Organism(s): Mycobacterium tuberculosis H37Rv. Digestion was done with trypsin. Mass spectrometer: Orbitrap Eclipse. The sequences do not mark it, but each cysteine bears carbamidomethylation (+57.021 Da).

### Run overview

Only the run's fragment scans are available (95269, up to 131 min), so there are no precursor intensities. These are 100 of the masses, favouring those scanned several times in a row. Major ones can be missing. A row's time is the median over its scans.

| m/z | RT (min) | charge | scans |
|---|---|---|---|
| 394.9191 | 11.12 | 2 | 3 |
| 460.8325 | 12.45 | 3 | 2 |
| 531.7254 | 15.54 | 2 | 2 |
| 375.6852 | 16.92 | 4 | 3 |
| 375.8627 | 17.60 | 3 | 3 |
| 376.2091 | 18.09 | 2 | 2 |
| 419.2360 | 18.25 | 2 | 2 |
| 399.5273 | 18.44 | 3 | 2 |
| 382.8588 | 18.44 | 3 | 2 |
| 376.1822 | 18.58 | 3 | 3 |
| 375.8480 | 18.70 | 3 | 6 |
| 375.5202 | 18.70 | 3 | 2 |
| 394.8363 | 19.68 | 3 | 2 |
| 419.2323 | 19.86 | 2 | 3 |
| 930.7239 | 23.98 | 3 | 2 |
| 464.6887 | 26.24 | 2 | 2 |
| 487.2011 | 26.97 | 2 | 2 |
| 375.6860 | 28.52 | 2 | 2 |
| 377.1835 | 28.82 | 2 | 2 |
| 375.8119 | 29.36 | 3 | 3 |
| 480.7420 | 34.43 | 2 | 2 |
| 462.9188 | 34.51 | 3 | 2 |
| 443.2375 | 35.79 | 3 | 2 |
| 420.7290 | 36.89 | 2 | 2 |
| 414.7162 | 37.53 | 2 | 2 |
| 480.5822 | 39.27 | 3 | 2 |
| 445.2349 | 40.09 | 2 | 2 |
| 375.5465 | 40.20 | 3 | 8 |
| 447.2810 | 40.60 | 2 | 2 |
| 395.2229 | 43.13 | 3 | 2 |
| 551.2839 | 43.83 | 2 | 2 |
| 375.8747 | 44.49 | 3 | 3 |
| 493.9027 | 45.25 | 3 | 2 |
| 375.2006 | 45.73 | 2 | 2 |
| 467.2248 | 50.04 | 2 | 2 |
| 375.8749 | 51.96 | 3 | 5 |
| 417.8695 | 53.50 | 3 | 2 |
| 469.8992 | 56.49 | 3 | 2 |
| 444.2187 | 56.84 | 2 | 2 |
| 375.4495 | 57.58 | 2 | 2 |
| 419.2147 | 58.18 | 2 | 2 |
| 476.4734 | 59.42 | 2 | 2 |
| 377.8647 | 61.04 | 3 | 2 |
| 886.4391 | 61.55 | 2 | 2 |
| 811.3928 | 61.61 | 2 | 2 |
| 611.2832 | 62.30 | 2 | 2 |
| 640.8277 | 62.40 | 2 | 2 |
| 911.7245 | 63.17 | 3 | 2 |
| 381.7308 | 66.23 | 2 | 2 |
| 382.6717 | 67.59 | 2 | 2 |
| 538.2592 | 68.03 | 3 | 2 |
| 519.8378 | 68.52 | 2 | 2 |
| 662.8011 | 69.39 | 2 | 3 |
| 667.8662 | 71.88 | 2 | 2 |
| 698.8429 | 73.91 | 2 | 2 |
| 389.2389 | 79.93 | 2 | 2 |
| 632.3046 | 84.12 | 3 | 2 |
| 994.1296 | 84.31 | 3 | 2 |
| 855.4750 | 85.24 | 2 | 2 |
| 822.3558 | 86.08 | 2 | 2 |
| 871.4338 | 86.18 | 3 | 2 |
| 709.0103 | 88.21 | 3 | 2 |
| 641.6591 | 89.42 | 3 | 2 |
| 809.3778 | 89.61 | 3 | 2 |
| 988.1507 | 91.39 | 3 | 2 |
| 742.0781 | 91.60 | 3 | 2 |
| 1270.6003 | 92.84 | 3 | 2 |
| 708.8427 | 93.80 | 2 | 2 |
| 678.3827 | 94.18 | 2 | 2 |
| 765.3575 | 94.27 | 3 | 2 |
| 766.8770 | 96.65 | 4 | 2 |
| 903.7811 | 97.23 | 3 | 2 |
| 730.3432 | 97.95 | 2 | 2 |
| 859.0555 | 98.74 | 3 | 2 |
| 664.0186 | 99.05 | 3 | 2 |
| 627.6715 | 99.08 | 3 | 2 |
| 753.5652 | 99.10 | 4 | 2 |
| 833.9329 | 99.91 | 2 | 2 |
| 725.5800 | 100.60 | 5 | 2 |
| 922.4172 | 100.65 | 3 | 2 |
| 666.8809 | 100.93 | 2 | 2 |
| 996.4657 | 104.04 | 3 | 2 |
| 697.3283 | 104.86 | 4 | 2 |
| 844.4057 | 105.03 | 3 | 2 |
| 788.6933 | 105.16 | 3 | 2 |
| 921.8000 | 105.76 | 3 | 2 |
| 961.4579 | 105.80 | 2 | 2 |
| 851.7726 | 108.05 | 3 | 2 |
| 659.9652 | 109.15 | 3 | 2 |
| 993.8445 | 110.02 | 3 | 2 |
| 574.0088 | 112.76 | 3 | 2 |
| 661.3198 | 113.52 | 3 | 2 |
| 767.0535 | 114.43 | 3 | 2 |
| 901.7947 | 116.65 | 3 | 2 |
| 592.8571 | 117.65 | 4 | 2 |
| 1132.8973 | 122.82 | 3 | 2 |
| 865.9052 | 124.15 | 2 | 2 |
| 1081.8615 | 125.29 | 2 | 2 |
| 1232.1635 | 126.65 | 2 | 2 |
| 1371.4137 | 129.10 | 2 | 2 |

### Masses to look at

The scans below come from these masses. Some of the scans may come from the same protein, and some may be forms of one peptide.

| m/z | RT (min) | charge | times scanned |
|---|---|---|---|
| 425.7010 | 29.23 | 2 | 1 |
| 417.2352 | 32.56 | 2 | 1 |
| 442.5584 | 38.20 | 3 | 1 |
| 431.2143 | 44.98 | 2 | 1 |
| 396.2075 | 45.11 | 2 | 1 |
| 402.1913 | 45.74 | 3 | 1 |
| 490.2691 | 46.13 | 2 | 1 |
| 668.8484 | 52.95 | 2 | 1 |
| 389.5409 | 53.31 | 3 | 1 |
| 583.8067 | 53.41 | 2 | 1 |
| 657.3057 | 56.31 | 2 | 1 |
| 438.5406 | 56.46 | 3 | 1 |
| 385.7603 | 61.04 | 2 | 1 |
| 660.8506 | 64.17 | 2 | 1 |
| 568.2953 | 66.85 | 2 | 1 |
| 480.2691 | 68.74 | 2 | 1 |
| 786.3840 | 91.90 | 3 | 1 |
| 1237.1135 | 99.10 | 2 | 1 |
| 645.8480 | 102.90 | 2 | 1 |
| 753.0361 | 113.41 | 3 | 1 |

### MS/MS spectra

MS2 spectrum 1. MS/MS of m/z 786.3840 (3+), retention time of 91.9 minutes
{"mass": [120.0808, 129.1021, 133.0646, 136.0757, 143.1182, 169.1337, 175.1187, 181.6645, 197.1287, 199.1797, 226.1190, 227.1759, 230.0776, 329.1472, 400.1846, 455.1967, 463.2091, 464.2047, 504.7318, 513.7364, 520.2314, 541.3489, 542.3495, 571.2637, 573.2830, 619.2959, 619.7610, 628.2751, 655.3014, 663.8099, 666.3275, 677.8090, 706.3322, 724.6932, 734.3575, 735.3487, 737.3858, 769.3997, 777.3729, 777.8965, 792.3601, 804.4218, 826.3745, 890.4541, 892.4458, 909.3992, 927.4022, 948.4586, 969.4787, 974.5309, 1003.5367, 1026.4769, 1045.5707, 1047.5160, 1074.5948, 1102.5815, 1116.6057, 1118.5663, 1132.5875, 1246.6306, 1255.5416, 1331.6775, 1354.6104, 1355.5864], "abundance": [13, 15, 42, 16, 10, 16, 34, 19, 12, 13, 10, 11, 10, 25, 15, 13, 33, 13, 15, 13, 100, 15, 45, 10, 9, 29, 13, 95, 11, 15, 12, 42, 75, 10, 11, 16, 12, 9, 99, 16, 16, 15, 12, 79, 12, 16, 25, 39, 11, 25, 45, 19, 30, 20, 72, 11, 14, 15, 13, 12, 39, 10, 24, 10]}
Rank 1: AVAHATDCTVNDVILASVGGACR
How sure: 0.99
Identified fragments:
a2 143.1182
y1 175.1187
int. IL-CO 199.1797
int. IL 227.1759
int. ND 230.0776
int. VND 329.1472
b9-H2O(2+) 455.1967
y4 463.2091
b9(2+) 464.2047
b10-H2O(2+) 504.7318
b10(2+) 513.7364
y5 520.2314
y6 619.2959
b12-NH3(2+) 619.7610
b12(2+) 628.2751
b7 666.3275
b13(2+) 677.8090
y7 706.3322
b14(2+) 734.3575
y8 777.3729
y9 890.4541
b9-H2O 909.3992
b9 927.4022
y10 1003.5367
b10 1026.4769
b12 1255.5416
y13 1331.6775
b13 1354.6104
Likely co-fragmented peptide: ITELAAGLTAGLDTAR, charge 2, m/z 786.93; its peaks: y8 804.4218, y10 974.5309, y11 1045.5707, y12 1116.6057

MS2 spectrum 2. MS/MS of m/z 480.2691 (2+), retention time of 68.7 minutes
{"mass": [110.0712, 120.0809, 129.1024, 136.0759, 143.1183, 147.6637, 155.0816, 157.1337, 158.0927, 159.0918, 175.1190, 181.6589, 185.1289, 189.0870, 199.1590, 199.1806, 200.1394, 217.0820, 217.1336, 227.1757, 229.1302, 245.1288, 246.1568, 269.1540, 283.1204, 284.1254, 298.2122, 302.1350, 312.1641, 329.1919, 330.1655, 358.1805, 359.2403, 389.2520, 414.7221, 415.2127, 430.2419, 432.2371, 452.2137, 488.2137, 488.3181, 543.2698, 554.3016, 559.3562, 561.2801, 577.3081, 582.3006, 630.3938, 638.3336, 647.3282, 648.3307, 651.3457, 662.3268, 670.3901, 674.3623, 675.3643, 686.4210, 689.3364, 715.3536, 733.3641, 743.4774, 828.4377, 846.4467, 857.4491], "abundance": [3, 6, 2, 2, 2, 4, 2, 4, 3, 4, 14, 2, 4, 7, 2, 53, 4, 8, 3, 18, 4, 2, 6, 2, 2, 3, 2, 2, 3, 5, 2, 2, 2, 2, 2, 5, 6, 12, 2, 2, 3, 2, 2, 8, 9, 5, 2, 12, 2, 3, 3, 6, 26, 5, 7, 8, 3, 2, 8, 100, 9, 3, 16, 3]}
Rank 1: LLATEWAR
How sure: 0.99
Identified fragments:
int. LA-CO 157.1337
y1-NH3 158.0927
imm(W) 159.0918
y1 175.1190
int. LA 185.1289
a2 199.1806
b2 227.1757
y2-NH3 229.1302
y2 246.1568
int. ATE-H2O 284.1254
b3 298.2122
int. ATE 302.1350
y6-H2O(2+) 358.1805
y7-H2O(2+) 414.7221
y3-NH3 415.2127
y3 432.2371
int. ATEW 488.2137
y4-H2O 543.2698
y4 561.2801
y5 662.3268
y6-H2O 715.3536
y6 733.3641
y7-H2O 828.4377
y7 846.4467
Likely co-fragmented peptide: AAGHNITVPFTPGR, charge 3, m/z 479.93; its peaks: y3 329.1919, y4 430.2419, y5 577.3081, y6 674.3623

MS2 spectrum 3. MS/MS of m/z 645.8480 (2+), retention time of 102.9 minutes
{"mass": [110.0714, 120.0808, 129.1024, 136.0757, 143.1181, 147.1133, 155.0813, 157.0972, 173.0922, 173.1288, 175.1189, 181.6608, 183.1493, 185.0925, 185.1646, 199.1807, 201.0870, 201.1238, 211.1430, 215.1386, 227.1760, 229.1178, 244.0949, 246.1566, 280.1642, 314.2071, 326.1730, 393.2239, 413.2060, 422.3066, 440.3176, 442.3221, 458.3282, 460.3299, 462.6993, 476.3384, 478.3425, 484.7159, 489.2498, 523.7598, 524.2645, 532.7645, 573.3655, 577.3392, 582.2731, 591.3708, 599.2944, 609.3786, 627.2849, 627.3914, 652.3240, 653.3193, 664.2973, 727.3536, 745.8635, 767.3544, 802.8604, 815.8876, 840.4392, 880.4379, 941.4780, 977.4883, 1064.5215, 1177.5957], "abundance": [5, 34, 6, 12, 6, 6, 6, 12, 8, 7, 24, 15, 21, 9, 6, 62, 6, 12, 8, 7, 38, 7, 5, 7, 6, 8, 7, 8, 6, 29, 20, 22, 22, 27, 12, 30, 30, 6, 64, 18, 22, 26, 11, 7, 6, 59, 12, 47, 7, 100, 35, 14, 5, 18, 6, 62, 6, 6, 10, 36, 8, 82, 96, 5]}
Rank 1: LLSPLDQMFAR
How sure: 0.99
Identified fragments:
imm(F) 120.0808
int. SP-CO 157.0972
int. LS-CO 173.1288
y1 175.1189
int. PL-CO 183.1493
int. SP 185.0925
a2 199.1807
int. LS 201.1238
int. PL 211.1430
b2 227.1760
int. LD 229.1178
int. DQ 244.0949
y2 246.1566
b3 314.2071
int. PLD 326.1730
y3 393.2239
int. SPLD 413.2060
y8(2+) 489.2498
y9-H2O(2+) 523.7598
y4 524.2645
y9(2+) 532.7645
y5 652.3240
y6 767.3544
y7 880.4379
y8 977.4883
y9 1064.5215
y10 1177.5957

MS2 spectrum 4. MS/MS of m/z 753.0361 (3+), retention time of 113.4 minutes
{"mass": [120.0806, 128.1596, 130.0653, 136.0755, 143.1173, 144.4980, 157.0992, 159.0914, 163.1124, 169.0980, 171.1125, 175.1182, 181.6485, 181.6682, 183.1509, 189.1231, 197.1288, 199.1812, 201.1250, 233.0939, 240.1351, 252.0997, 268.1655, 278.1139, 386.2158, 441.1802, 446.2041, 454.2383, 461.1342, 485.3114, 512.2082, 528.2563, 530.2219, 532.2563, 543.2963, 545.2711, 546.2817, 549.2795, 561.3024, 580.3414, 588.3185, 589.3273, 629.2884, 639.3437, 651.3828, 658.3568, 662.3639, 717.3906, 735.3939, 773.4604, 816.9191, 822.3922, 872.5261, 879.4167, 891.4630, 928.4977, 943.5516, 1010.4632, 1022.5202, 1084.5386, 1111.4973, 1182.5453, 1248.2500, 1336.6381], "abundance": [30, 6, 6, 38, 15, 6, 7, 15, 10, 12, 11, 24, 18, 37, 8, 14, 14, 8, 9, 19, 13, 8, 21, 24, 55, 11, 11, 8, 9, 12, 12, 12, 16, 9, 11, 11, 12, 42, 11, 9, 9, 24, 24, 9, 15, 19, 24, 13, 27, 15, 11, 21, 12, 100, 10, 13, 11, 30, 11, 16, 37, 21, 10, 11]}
Rank 1: YNPAVIAQAFATMGCLYPNR
How sure: 0.99
Identified fragments:
imm(F) 120.0806
imm(Y) 136.0755
int. AV-CO 143.1173
int. PA 169.0980
int. AV 171.1125
y1 175.1182
int. TM 233.0939
int. PAV 268.1655
b2 278.1139
y3 386.2158
b4 446.2041
y4-NH3 532.2563
b5 545.2711
y4 549.2795
b6 658.3568
y5 662.3639
y6 822.3922
y7 879.4167
b9 928.4977
y8 1010.4632
y9 1111.4973
y10 1182.5453

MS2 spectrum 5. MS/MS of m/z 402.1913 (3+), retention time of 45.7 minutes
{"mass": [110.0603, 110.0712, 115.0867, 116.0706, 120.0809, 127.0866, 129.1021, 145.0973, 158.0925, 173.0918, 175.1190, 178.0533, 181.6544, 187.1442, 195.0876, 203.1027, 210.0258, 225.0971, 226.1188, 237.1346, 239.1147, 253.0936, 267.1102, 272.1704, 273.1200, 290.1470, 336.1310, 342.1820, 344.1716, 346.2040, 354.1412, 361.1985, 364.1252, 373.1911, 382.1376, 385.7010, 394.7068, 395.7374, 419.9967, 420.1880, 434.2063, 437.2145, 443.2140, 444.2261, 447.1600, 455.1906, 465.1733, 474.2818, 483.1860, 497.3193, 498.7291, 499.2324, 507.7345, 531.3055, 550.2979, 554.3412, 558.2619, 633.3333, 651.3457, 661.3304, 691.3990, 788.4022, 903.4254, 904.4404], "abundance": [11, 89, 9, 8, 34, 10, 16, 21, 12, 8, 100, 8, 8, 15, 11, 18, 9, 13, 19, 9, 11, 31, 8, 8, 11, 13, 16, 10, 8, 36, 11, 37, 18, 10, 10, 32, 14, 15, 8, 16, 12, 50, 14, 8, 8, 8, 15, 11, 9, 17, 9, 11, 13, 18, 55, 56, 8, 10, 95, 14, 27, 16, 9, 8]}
Rank 1: ATEDHTIFDR
How sure: 0.99
Identified fragments:
imm(H) 110.0712
imm(F) 120.0809
a2 145.0973
y1-NH3 158.0925
b2 173.0918
y1 175.1190
int. DH-CO 225.0971
int. HT 239.1147
int. DH 253.0936
y2-NH3 273.1200
y2 290.1470
int. DHT-H2O 336.1310
int. DHT 354.1412
int. EDH-H2O 364.1252
int. EDH 382.1376
y6-H2O(2+) 385.7010
y6(2+) 394.7068
y3-NH3 420.1880
y3 437.2145
y7-H2O(2+) 443.2140
int. TEDH 483.1860
y8-H2O(2+) 507.7345
y4 550.2979
y9-H2O(2+) 558.2619
y5-H2O 633.3333
y5 651.3457
y6 788.4022
y7 903.4254
Likely co-fragmented peptide: APQFTGGGVVHGPKPR, charge 4, m/z 401.97; its peaks: y2 272.1704, b4 444.2261, y4 497.3193, y5 554.3412, y6 691.3990

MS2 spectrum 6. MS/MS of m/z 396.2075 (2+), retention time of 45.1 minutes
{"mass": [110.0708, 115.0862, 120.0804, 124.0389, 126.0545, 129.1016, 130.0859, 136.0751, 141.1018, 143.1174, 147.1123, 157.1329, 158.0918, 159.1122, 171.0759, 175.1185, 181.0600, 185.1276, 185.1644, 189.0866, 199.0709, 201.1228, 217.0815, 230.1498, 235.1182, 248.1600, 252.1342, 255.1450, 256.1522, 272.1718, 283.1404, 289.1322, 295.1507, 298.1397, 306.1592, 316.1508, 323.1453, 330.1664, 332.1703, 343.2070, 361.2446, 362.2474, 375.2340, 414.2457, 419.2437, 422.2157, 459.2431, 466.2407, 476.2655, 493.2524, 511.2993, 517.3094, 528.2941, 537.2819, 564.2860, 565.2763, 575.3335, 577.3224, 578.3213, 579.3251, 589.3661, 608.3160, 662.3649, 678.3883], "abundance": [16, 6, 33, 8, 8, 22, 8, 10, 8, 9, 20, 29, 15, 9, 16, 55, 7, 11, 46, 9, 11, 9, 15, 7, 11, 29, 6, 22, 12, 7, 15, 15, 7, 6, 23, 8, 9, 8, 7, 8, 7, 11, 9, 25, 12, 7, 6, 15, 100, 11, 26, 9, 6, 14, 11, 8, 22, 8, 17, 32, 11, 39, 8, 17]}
Rank 1: ESVGLMR
How sure: 0.99
Identified fragments:
y1-NH3 158.0918
y1 175.1185
a2 189.0866
b2-H2O 199.0709
b2 217.0815
y2-NH3 289.1322
b3-H2O 298.1397
y2 306.1592
b3 316.1508
y3 419.2437
y4-NH3 459.2431
y4 476.2655
y5 575.3335
y6 662.3649

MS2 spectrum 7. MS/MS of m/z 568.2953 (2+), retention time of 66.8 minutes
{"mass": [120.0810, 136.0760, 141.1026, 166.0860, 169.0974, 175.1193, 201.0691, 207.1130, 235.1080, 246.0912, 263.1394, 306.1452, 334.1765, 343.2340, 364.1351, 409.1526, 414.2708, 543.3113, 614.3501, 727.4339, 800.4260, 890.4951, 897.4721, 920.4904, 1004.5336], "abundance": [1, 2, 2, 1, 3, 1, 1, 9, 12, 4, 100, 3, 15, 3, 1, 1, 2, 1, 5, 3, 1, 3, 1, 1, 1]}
Rank 1: MNYLAEAPVK
How sure: 0.90
Identified fragments:
imm(Y) 136.0760
b2 246.0912
y3 343.2340
b3 409.1526
y4 414.2708
y5 543.3113
y6 614.3501
y7 727.4339
y8 890.4951
y9 1004.5336

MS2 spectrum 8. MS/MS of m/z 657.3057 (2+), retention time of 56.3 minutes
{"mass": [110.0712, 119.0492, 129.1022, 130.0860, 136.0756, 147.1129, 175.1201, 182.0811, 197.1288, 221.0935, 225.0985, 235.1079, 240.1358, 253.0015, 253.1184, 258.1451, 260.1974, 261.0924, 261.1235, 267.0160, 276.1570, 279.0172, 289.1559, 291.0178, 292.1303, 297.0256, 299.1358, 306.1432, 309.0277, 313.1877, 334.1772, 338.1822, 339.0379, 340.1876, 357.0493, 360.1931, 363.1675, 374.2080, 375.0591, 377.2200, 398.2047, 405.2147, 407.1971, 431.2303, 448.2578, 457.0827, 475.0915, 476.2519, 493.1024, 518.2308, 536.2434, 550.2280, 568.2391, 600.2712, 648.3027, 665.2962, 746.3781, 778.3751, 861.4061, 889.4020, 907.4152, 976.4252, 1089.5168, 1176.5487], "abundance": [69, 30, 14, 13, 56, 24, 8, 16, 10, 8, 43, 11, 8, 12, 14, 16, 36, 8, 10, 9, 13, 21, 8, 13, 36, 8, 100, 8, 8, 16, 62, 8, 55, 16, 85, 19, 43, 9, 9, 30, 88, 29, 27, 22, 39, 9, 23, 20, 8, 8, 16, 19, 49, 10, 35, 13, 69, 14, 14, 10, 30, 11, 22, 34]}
Rank 1: HSIDDPIEMEK
How sure: 0.99
Identified fragments:
imm(H) 110.0712
y1-H2O 129.1022
y1-NH3 130.0860
y1 147.1129
b2 225.0985
y2-H2O 258.1451
y2 276.1570
b3 338.1822
int. PIE 340.1876
y3 407.1971
y4-H2O 518.2308
y4 536.2434
b5-H2O 550.2280
b5 568.2391
int. PIEME 600.2712
p-H2O(2+) 648.3027
b6 665.2962
y6 746.3781
b7 778.3751
y7 861.4061
b8-H2O 889.4020
b8 907.4152
y8 976.4252
y9 1089.5168
y10 1176.5487

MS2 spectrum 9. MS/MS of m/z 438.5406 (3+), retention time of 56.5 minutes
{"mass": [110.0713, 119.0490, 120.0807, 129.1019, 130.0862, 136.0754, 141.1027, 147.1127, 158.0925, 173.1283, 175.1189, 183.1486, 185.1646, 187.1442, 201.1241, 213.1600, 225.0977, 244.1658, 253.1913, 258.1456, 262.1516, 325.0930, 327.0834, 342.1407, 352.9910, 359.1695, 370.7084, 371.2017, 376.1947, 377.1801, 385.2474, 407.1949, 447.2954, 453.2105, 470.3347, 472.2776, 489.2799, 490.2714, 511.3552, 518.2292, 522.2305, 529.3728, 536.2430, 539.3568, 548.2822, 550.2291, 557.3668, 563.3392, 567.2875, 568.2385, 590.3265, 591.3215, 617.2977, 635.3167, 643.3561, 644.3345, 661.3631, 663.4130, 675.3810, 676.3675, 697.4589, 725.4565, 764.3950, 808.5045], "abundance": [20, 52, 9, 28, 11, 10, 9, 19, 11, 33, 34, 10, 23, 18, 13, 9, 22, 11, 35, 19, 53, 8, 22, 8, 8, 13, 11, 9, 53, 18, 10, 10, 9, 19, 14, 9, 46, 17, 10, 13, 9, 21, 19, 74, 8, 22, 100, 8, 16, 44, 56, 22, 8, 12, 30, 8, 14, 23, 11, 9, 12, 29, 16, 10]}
Same neutral mass as scan 8, at another charge and at about the same time. Shared peaks include that scan's b2, b5, y1, y3 and y4.
Rank 1: HSIDDPIEMEK
How sure: 0.99
Identified fragments:
imm(H) 110.0713
y1-H2O 129.1019
y1-NH3 130.0862
y1 147.1127
b2 225.0977
y2-H2O 258.1456
y3 407.1949
b4 453.2105
y4-H2O 518.2292
y4 536.2430
b5-H2O 550.2291
b5 568.2385

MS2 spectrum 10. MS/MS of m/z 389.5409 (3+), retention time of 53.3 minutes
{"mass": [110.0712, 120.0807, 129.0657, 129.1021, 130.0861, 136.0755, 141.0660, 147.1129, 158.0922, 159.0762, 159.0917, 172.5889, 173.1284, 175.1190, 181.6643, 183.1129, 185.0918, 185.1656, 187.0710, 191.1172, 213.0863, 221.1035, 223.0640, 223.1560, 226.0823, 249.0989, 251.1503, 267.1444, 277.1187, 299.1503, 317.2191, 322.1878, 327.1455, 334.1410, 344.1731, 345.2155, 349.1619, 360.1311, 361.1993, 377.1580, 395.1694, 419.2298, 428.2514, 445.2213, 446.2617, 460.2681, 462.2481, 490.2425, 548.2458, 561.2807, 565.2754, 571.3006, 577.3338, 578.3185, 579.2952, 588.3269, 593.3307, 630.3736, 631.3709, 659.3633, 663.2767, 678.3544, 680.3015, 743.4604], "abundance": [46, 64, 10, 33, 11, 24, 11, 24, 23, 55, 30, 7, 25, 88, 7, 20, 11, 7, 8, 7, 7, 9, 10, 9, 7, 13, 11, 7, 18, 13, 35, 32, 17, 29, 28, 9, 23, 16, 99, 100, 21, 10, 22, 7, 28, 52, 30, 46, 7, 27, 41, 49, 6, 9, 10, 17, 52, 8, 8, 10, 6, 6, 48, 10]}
Rank 1: EQHLAQVWR
How sure: 0.99
Identified fragments:
imm(H) 110.0712
y1-NH3 158.0922
imm(W) 159.0917
y2-NH3(2+) 172.5889
y1 175.1190
int. HL-CO 223.1560
int. HL 251.1503
int. HLA 322.1878
y2-NH3 344.1731
y2 361.1993
b3-H2O 377.1580
b3 395.1694
y3 460.2681
b4-H2O 490.2425
b5-H2O 561.2807
y4-NH3 571.3006
b5 579.2952
y4 588.3269
y5 659.3633
Likely co-fragmented peptide: DAFEGLK, charge 2, m/z 390.20; its peaks: y1 147.1129, b2 187.0710, y3 317.2191, b3 334.1410, y4 446.2617, y5 593.3307

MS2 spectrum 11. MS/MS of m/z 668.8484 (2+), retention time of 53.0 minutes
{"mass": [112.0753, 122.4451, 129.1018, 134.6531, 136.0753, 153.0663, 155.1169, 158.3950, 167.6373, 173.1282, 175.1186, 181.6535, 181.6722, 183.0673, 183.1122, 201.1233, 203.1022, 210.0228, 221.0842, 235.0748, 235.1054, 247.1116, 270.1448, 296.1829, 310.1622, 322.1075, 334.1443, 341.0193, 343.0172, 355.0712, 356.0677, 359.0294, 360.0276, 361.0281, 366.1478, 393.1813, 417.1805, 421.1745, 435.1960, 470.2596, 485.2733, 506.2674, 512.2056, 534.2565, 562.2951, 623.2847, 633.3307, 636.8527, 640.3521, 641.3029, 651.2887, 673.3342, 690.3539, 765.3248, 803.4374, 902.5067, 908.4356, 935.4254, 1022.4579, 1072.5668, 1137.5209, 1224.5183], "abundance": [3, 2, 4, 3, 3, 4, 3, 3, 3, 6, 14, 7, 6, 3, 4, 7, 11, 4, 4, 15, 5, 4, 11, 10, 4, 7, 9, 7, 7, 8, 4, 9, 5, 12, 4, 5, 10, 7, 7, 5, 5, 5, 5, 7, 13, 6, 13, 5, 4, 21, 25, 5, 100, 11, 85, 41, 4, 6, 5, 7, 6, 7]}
Rank 1: LSSM[Oxidation]VLGANSSVR
How sure: 0.99
Identified fragments:
a2 173.1282
y1 175.1186
b2-H2O 183.1122
b2 201.1233
int. SM[Oxidation] 235.0748
int. M[Oxidation]V 247.1116
b3-H2O 270.1448
int. SSM[Oxidation] 322.1075
int. SM[Oxidation]V 334.1443
b4-H2O 417.1805
int. SSM[Oxidation]V 421.1745
b4 435.1960
b5-CH4SO 470.2596
a5 506.2674
b5 534.2565
y5 562.2951
y6 633.3307
p-CH4SO(2+) 636.8527
y7 690.3539
y8 803.4374
y9 902.5067

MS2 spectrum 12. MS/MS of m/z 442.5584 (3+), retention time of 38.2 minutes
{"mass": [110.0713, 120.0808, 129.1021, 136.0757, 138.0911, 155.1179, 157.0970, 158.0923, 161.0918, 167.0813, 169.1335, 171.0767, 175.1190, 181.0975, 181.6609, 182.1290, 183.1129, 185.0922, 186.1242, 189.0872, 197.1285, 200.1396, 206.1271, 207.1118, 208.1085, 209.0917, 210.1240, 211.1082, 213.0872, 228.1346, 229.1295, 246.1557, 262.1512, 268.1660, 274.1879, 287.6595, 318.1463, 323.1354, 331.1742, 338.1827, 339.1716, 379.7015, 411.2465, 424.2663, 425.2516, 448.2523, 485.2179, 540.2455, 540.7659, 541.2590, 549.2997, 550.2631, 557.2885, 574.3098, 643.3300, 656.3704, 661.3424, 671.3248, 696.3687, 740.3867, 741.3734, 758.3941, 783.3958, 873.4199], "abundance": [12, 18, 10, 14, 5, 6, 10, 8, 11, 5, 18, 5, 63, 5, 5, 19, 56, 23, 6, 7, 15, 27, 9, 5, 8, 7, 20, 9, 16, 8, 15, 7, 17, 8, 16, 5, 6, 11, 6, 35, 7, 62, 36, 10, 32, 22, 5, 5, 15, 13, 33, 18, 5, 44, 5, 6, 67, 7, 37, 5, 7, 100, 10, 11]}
Rank 1: QVQPDPSYHVR
How sure: 0.99
Identified fragments:
imm(H) 110.0713
imm(Y) 136.0757
int. PS-CO 157.0970
y1-NH3 158.0923
int. PS-H2O 167.0813
y1 175.1190
int. PS 185.0922
a2 200.1396
y3(2+) 206.1271
b2-H2O 210.1240
b2-NH3 211.1082
int. PD 213.0872
b2 228.1346
y2 274.1879
y4(2+) 287.6595
y5(2+) 331.1742
b3-H2O 338.1827
y6(2+) 379.7015
y3 411.2465
int. PSYH 485.2179
y9-H2O(2+) 540.7659
y9-NH3(2+) 541.2590
b5-H2O 550.2631
y4-NH3 557.2885
y4 574.3098
y5-H2O 643.3300
y5 661.3424
y6-H2O 740.3867
y6-NH3 741.3734
y6 758.3941
y7 873.4199
Likely co-fragmented peptide: TSFTSVSR, charge 2, m/z 442.73; its peaks: b2 189.0872, y2 262.1512, y4 448.2523, y5 549.2997, y6 696.3687, y7 783.3958

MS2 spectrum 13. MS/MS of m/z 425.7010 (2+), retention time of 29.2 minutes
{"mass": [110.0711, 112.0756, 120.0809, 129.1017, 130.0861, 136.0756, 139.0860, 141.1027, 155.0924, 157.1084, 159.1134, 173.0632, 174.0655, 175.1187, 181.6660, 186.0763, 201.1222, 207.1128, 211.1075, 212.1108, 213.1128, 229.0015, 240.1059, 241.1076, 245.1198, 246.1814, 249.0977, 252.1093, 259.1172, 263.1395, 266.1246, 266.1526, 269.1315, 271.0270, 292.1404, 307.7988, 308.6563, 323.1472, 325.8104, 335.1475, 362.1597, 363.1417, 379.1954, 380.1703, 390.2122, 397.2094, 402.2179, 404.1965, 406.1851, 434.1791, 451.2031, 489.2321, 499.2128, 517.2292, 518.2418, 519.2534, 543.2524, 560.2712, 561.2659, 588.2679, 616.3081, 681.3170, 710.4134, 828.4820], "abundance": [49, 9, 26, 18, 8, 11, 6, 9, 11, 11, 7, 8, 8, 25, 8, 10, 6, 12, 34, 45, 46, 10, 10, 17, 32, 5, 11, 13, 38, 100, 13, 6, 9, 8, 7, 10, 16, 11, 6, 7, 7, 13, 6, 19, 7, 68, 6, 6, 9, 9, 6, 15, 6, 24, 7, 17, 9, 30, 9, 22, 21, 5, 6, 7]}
Rank 1: HQGGHAPF
How sure: 0.95
Identified fragments:
imm(H) 110.0711
imm(F) 120.0809
b2-NH3 249.0977
int. GGH 252.1093
b5(2+) 259.1172
y2 263.1395
b2 266.1246
b3 323.1472
b4-H2O 362.1597
b4-NH3 363.1417
b4 380.1703
a5 489.2321
b5-H2O 499.2128
b5 517.2292
a6 560.2712
b6 588.2679

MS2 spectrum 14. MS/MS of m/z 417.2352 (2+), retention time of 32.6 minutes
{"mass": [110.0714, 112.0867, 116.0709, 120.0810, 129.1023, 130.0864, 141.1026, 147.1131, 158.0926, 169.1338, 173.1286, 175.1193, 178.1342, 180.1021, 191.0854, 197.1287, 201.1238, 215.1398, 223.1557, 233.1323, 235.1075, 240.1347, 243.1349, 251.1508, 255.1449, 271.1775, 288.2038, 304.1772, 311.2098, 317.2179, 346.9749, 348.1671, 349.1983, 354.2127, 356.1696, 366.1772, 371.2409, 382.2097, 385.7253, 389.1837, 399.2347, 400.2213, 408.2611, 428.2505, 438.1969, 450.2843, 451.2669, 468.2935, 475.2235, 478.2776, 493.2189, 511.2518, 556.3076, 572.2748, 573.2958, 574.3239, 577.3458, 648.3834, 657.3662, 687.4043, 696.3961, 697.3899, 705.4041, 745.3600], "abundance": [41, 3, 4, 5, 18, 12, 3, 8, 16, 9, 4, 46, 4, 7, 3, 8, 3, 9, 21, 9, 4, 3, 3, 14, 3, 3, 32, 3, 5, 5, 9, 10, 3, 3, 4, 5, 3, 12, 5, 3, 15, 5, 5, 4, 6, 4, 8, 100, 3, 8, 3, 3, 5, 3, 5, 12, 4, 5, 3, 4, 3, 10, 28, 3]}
Rank 1: HLDPPVR
How sure: 0.99
Identified fragments:
imm(H) 110.0714
imm(R-NH3) 112.0867
y1-NH3 158.0926
int. PV-CO 169.1338
y1 175.1193
int. PV 197.1287
a2 223.1557
b2 251.1508
b3-H2O 348.1671
y3-NH3 354.2127
b3 366.1772
y3 371.2409
y4-H2O 450.2843
y4-NH3 451.2669
y4 468.2935
Likely co-fragmented peptide: KGAVFVGR, charge 2, m/z 417.25; its peaks: y4 478.2776, y5 577.3458, y6 648.3834, y7 705.4041

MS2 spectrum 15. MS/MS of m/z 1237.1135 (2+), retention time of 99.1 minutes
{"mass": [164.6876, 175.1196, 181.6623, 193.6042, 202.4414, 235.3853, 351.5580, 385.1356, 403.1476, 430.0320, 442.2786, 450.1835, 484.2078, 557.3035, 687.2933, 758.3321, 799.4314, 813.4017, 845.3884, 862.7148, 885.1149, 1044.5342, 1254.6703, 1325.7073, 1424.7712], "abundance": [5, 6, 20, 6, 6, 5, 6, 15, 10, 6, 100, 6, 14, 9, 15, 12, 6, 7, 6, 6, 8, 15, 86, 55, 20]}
Rank 1: DADTVNAASGFVAPLGTSIEDPVAR
How sure: 0.90
Identified fragments:
y1 175.1196
b4-H2O 385.1356
b4 403.1476
y4 442.2786
b5-H2O 484.2078
y5 557.3035
b7 687.2933
b8 758.3321
y7 799.4314
y10 1044.5342
y12 1254.6703
y13 1325.7073
y14 1424.7712

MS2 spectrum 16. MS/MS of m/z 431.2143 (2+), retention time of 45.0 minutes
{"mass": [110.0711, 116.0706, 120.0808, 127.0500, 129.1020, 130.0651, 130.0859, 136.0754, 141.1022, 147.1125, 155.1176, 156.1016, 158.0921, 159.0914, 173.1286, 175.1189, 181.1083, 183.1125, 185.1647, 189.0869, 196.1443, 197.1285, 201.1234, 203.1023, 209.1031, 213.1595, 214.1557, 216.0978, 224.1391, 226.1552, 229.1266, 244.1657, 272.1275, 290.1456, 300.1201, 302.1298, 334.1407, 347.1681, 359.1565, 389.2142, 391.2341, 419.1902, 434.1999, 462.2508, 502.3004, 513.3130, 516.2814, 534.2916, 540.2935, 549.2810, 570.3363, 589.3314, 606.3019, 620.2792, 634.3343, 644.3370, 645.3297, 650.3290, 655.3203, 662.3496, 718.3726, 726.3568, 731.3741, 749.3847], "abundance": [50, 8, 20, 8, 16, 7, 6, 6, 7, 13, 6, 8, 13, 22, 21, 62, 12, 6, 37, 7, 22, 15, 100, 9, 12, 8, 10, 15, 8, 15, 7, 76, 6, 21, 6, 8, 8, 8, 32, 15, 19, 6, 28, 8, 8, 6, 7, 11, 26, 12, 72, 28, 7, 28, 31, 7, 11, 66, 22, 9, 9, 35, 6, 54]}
Rank 1: QLWSGDR
How sure: 0.99
Identified fragments:
y1-NH3 158.0921
imm(W) 159.0914
y1 175.1189
a2 214.1557
b2-H2O 224.1391
y2 290.1456
y5-NH3(2+) 302.1298
y3 347.1681
y4 434.1999
y5 620.2792

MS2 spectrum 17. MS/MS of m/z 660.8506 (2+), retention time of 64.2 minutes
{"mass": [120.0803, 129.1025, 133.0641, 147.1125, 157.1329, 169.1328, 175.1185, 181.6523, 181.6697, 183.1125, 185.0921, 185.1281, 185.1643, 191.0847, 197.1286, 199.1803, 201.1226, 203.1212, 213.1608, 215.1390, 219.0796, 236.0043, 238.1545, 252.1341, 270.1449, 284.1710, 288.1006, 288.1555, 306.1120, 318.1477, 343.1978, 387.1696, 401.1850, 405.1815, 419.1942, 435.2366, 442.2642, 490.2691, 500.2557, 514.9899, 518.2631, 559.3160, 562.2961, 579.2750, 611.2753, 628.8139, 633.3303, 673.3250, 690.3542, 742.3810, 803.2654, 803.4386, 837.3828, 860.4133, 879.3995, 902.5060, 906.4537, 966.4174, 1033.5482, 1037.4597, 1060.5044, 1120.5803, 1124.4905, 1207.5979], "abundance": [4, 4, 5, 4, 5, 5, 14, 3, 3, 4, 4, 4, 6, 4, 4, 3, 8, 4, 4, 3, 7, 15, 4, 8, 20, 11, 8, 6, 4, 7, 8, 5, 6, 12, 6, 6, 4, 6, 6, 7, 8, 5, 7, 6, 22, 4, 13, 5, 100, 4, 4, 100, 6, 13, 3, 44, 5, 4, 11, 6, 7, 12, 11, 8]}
Relative to scan 11, the neutral mass is about 16.00 Da lighter. Recurring here: scan 11's b2, y1, y5, y6, y7, y8 and y9. Shifted by that mass: scan 11's b4 to 419.1942, b5 to 518.2631.
Rank 1: LSSMVLGANSSVR
How sure: 0.99
Identified fragments:
y1 175.1185
b2-H2O 183.1125
int. VL-CO 185.1643
int. SM-CO 191.0847
b2 201.1226
int. VL 213.1608
int. SM 219.0796
b3-H2O 270.1449
int. SSM-H2O 288.1006
b3 288.1555
int. SSM 306.1120
int. SMV 318.1477
b4-H2O 401.1850
int. SSMV 405.1815
b4 419.1942
a5 490.2691
b5-H2O 500.2557
b5 518.2631
y5 562.2961
y6 633.3303
y7-NH3 673.3250
y7 690.3542
y8 803.4386
y9 902.5060
y10 1033.5482
y11 1120.5803
y12 1207.5979

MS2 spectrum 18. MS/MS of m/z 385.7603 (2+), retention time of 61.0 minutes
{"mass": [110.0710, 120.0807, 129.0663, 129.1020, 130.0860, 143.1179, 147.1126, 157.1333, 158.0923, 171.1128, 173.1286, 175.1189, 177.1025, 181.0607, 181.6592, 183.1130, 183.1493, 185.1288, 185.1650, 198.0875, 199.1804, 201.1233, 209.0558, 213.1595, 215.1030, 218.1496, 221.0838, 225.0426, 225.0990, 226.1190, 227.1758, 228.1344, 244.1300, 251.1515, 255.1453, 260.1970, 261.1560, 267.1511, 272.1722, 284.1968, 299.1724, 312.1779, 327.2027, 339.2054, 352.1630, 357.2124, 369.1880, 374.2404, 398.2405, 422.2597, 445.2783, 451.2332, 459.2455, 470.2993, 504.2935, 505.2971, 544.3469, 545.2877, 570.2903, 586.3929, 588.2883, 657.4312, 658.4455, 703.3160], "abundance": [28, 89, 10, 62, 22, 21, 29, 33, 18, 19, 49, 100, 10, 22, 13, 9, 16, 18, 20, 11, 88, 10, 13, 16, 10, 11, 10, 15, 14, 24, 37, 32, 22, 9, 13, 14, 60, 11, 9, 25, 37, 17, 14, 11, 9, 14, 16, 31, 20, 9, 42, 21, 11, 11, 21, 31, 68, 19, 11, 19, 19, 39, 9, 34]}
Rank 1: LAVQVLK
How sure: 0.90
Identified fragments:
y1-H2O 129.1020
y1-NH3 130.0860
y1 147.1126
a2 157.1333
b2 185.1288
y2 260.1970
b3 284.1968
y4-NH3 470.2993
y5 586.3929
y6 657.4312

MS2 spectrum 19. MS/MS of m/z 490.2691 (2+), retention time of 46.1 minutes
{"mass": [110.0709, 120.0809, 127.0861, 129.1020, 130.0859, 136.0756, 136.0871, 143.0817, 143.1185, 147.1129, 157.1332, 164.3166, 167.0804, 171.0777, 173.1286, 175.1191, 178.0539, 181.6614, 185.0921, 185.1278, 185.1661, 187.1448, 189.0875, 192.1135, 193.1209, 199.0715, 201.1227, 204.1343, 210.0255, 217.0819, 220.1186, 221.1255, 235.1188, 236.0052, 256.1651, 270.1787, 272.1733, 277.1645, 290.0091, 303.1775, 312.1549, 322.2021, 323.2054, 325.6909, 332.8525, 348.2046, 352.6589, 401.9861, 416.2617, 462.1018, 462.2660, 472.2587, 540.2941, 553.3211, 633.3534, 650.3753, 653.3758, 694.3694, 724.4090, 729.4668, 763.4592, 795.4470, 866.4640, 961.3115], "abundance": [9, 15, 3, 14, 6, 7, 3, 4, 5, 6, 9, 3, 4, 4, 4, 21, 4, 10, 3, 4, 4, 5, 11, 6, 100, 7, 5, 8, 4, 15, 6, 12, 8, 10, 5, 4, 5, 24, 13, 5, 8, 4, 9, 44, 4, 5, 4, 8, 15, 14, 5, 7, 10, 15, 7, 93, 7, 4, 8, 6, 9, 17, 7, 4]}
Rank 1: DTLPHLQR
How sure: 0.99
Identified fragments:
imm(H) 110.0709
y1 175.1191
a2 189.0875
b2-H2O 199.0715
b2 217.0819
y4(2+) 277.1645
y2 303.1775
b3-H2O 312.1549
y5(2+) 325.6909
int. LPH 348.2046
y3 416.2617
y4 553.3211
y5-NH3 633.3534
y5 650.3753
y6 763.4592

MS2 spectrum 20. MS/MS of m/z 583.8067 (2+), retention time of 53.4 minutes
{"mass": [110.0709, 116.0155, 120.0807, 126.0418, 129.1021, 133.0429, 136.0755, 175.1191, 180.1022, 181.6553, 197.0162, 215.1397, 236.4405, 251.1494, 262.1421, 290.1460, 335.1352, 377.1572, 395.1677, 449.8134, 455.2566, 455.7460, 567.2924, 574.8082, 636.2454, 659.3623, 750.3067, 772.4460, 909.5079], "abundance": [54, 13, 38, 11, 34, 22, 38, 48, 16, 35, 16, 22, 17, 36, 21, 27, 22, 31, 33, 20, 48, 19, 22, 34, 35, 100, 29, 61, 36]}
The same neutral mass as scan 10, at another charge and at about the same time. The peaks in common include that scan's b3, y1 and y5.
Rank 1: EQHLAQVWR
How sure: 0.99
Identified fragments:
imm(H) 110.0709
y1 175.1191
int. HL 251.1494
b5(2+) 290.1460
b3-H2O 377.1572
b3 395.1677
y7(2+) 455.2566
y5 659.3623
y6 772.4460
y7 909.5079

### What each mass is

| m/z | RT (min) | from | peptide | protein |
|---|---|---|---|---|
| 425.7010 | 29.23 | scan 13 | HQGGHAPF | fgd1 |
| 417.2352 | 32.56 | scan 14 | HLDPPVR | vapB10 |
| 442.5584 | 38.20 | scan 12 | QVQPDPSYHVR | Rv2285 |
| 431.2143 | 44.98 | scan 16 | QLWSGDR | fgd1 |
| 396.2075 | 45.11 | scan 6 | ESVGLMR | fgd1 |
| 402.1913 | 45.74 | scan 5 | ATEDHTIFDR | Rv2613c |
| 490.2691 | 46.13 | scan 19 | DTLPHLQR | Rv2285 (or a close relative) |
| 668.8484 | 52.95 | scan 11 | LSSM[Oxidation]VLGANSSVR | Rv2285 |
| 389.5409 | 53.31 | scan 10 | EQHLAQVWR | vapB10 |
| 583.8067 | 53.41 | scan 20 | EQHLAQVWR | vapB10 |
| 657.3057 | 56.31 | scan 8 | HSIDDPIEMEK | fgd1 |
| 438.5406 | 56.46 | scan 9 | HSIDDPIEMEK | fgd1 |
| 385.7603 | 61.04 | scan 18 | LAVQVLK | Rv2285 |
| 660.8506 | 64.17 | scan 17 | LSSMVLGANSSVR | Rv2285 |
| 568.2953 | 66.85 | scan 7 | MNYLAEAPVK | Rv2613c |
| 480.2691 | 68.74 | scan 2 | LLATEWAR | Rv2613c |
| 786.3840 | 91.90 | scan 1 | AVAHATDCTVNDVILASVGGACR | Rv2285 |
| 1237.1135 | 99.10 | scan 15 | DADTVNAASGFVAPLGTSIEDPVAR | Rv2285 |
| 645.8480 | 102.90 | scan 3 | LLSPLDQMFAR | Rv2285 |
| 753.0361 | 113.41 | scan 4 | YNPAVIAQAFATMGCLYPNR | fgd1 |

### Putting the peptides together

- Scans 1, 3, 11, 12, 15, 17, 18 and 19: 7 peptides of Putative diacyglycerol O-acyltransferase Rv2285 (Rv2285, P9WKB5). These scans cover residues 3-13, 72-82, 199-211, 231-237, 243-265, 290-314 and 420-427 of its 445 residues. 1 of the peptides could also come from a close relative.
- Scans 2, 5 and 7: 3 peptides of AP-4-A phosphorylase (Rv2613c, P9WMK9). These scans cover residues 10-19, 36-45 and 186-193 of its 195 residues.
- Scans 4, 6, 8, 9, 13 and 16: 5 peptides of F420-dependent glucose-6-phosphate dehydrogenase (fgd1, P9WNE1). These scans cover residues 46-53, 81-100, 134-147 and 260-270 of its 336 residues.
- Scans 10, 14 and 20: 2 peptides of Putative antitoxin VapB10 (vapB10, P9WLZ1). These scans cover residues 62-68 and 74-82 of its 85 residues.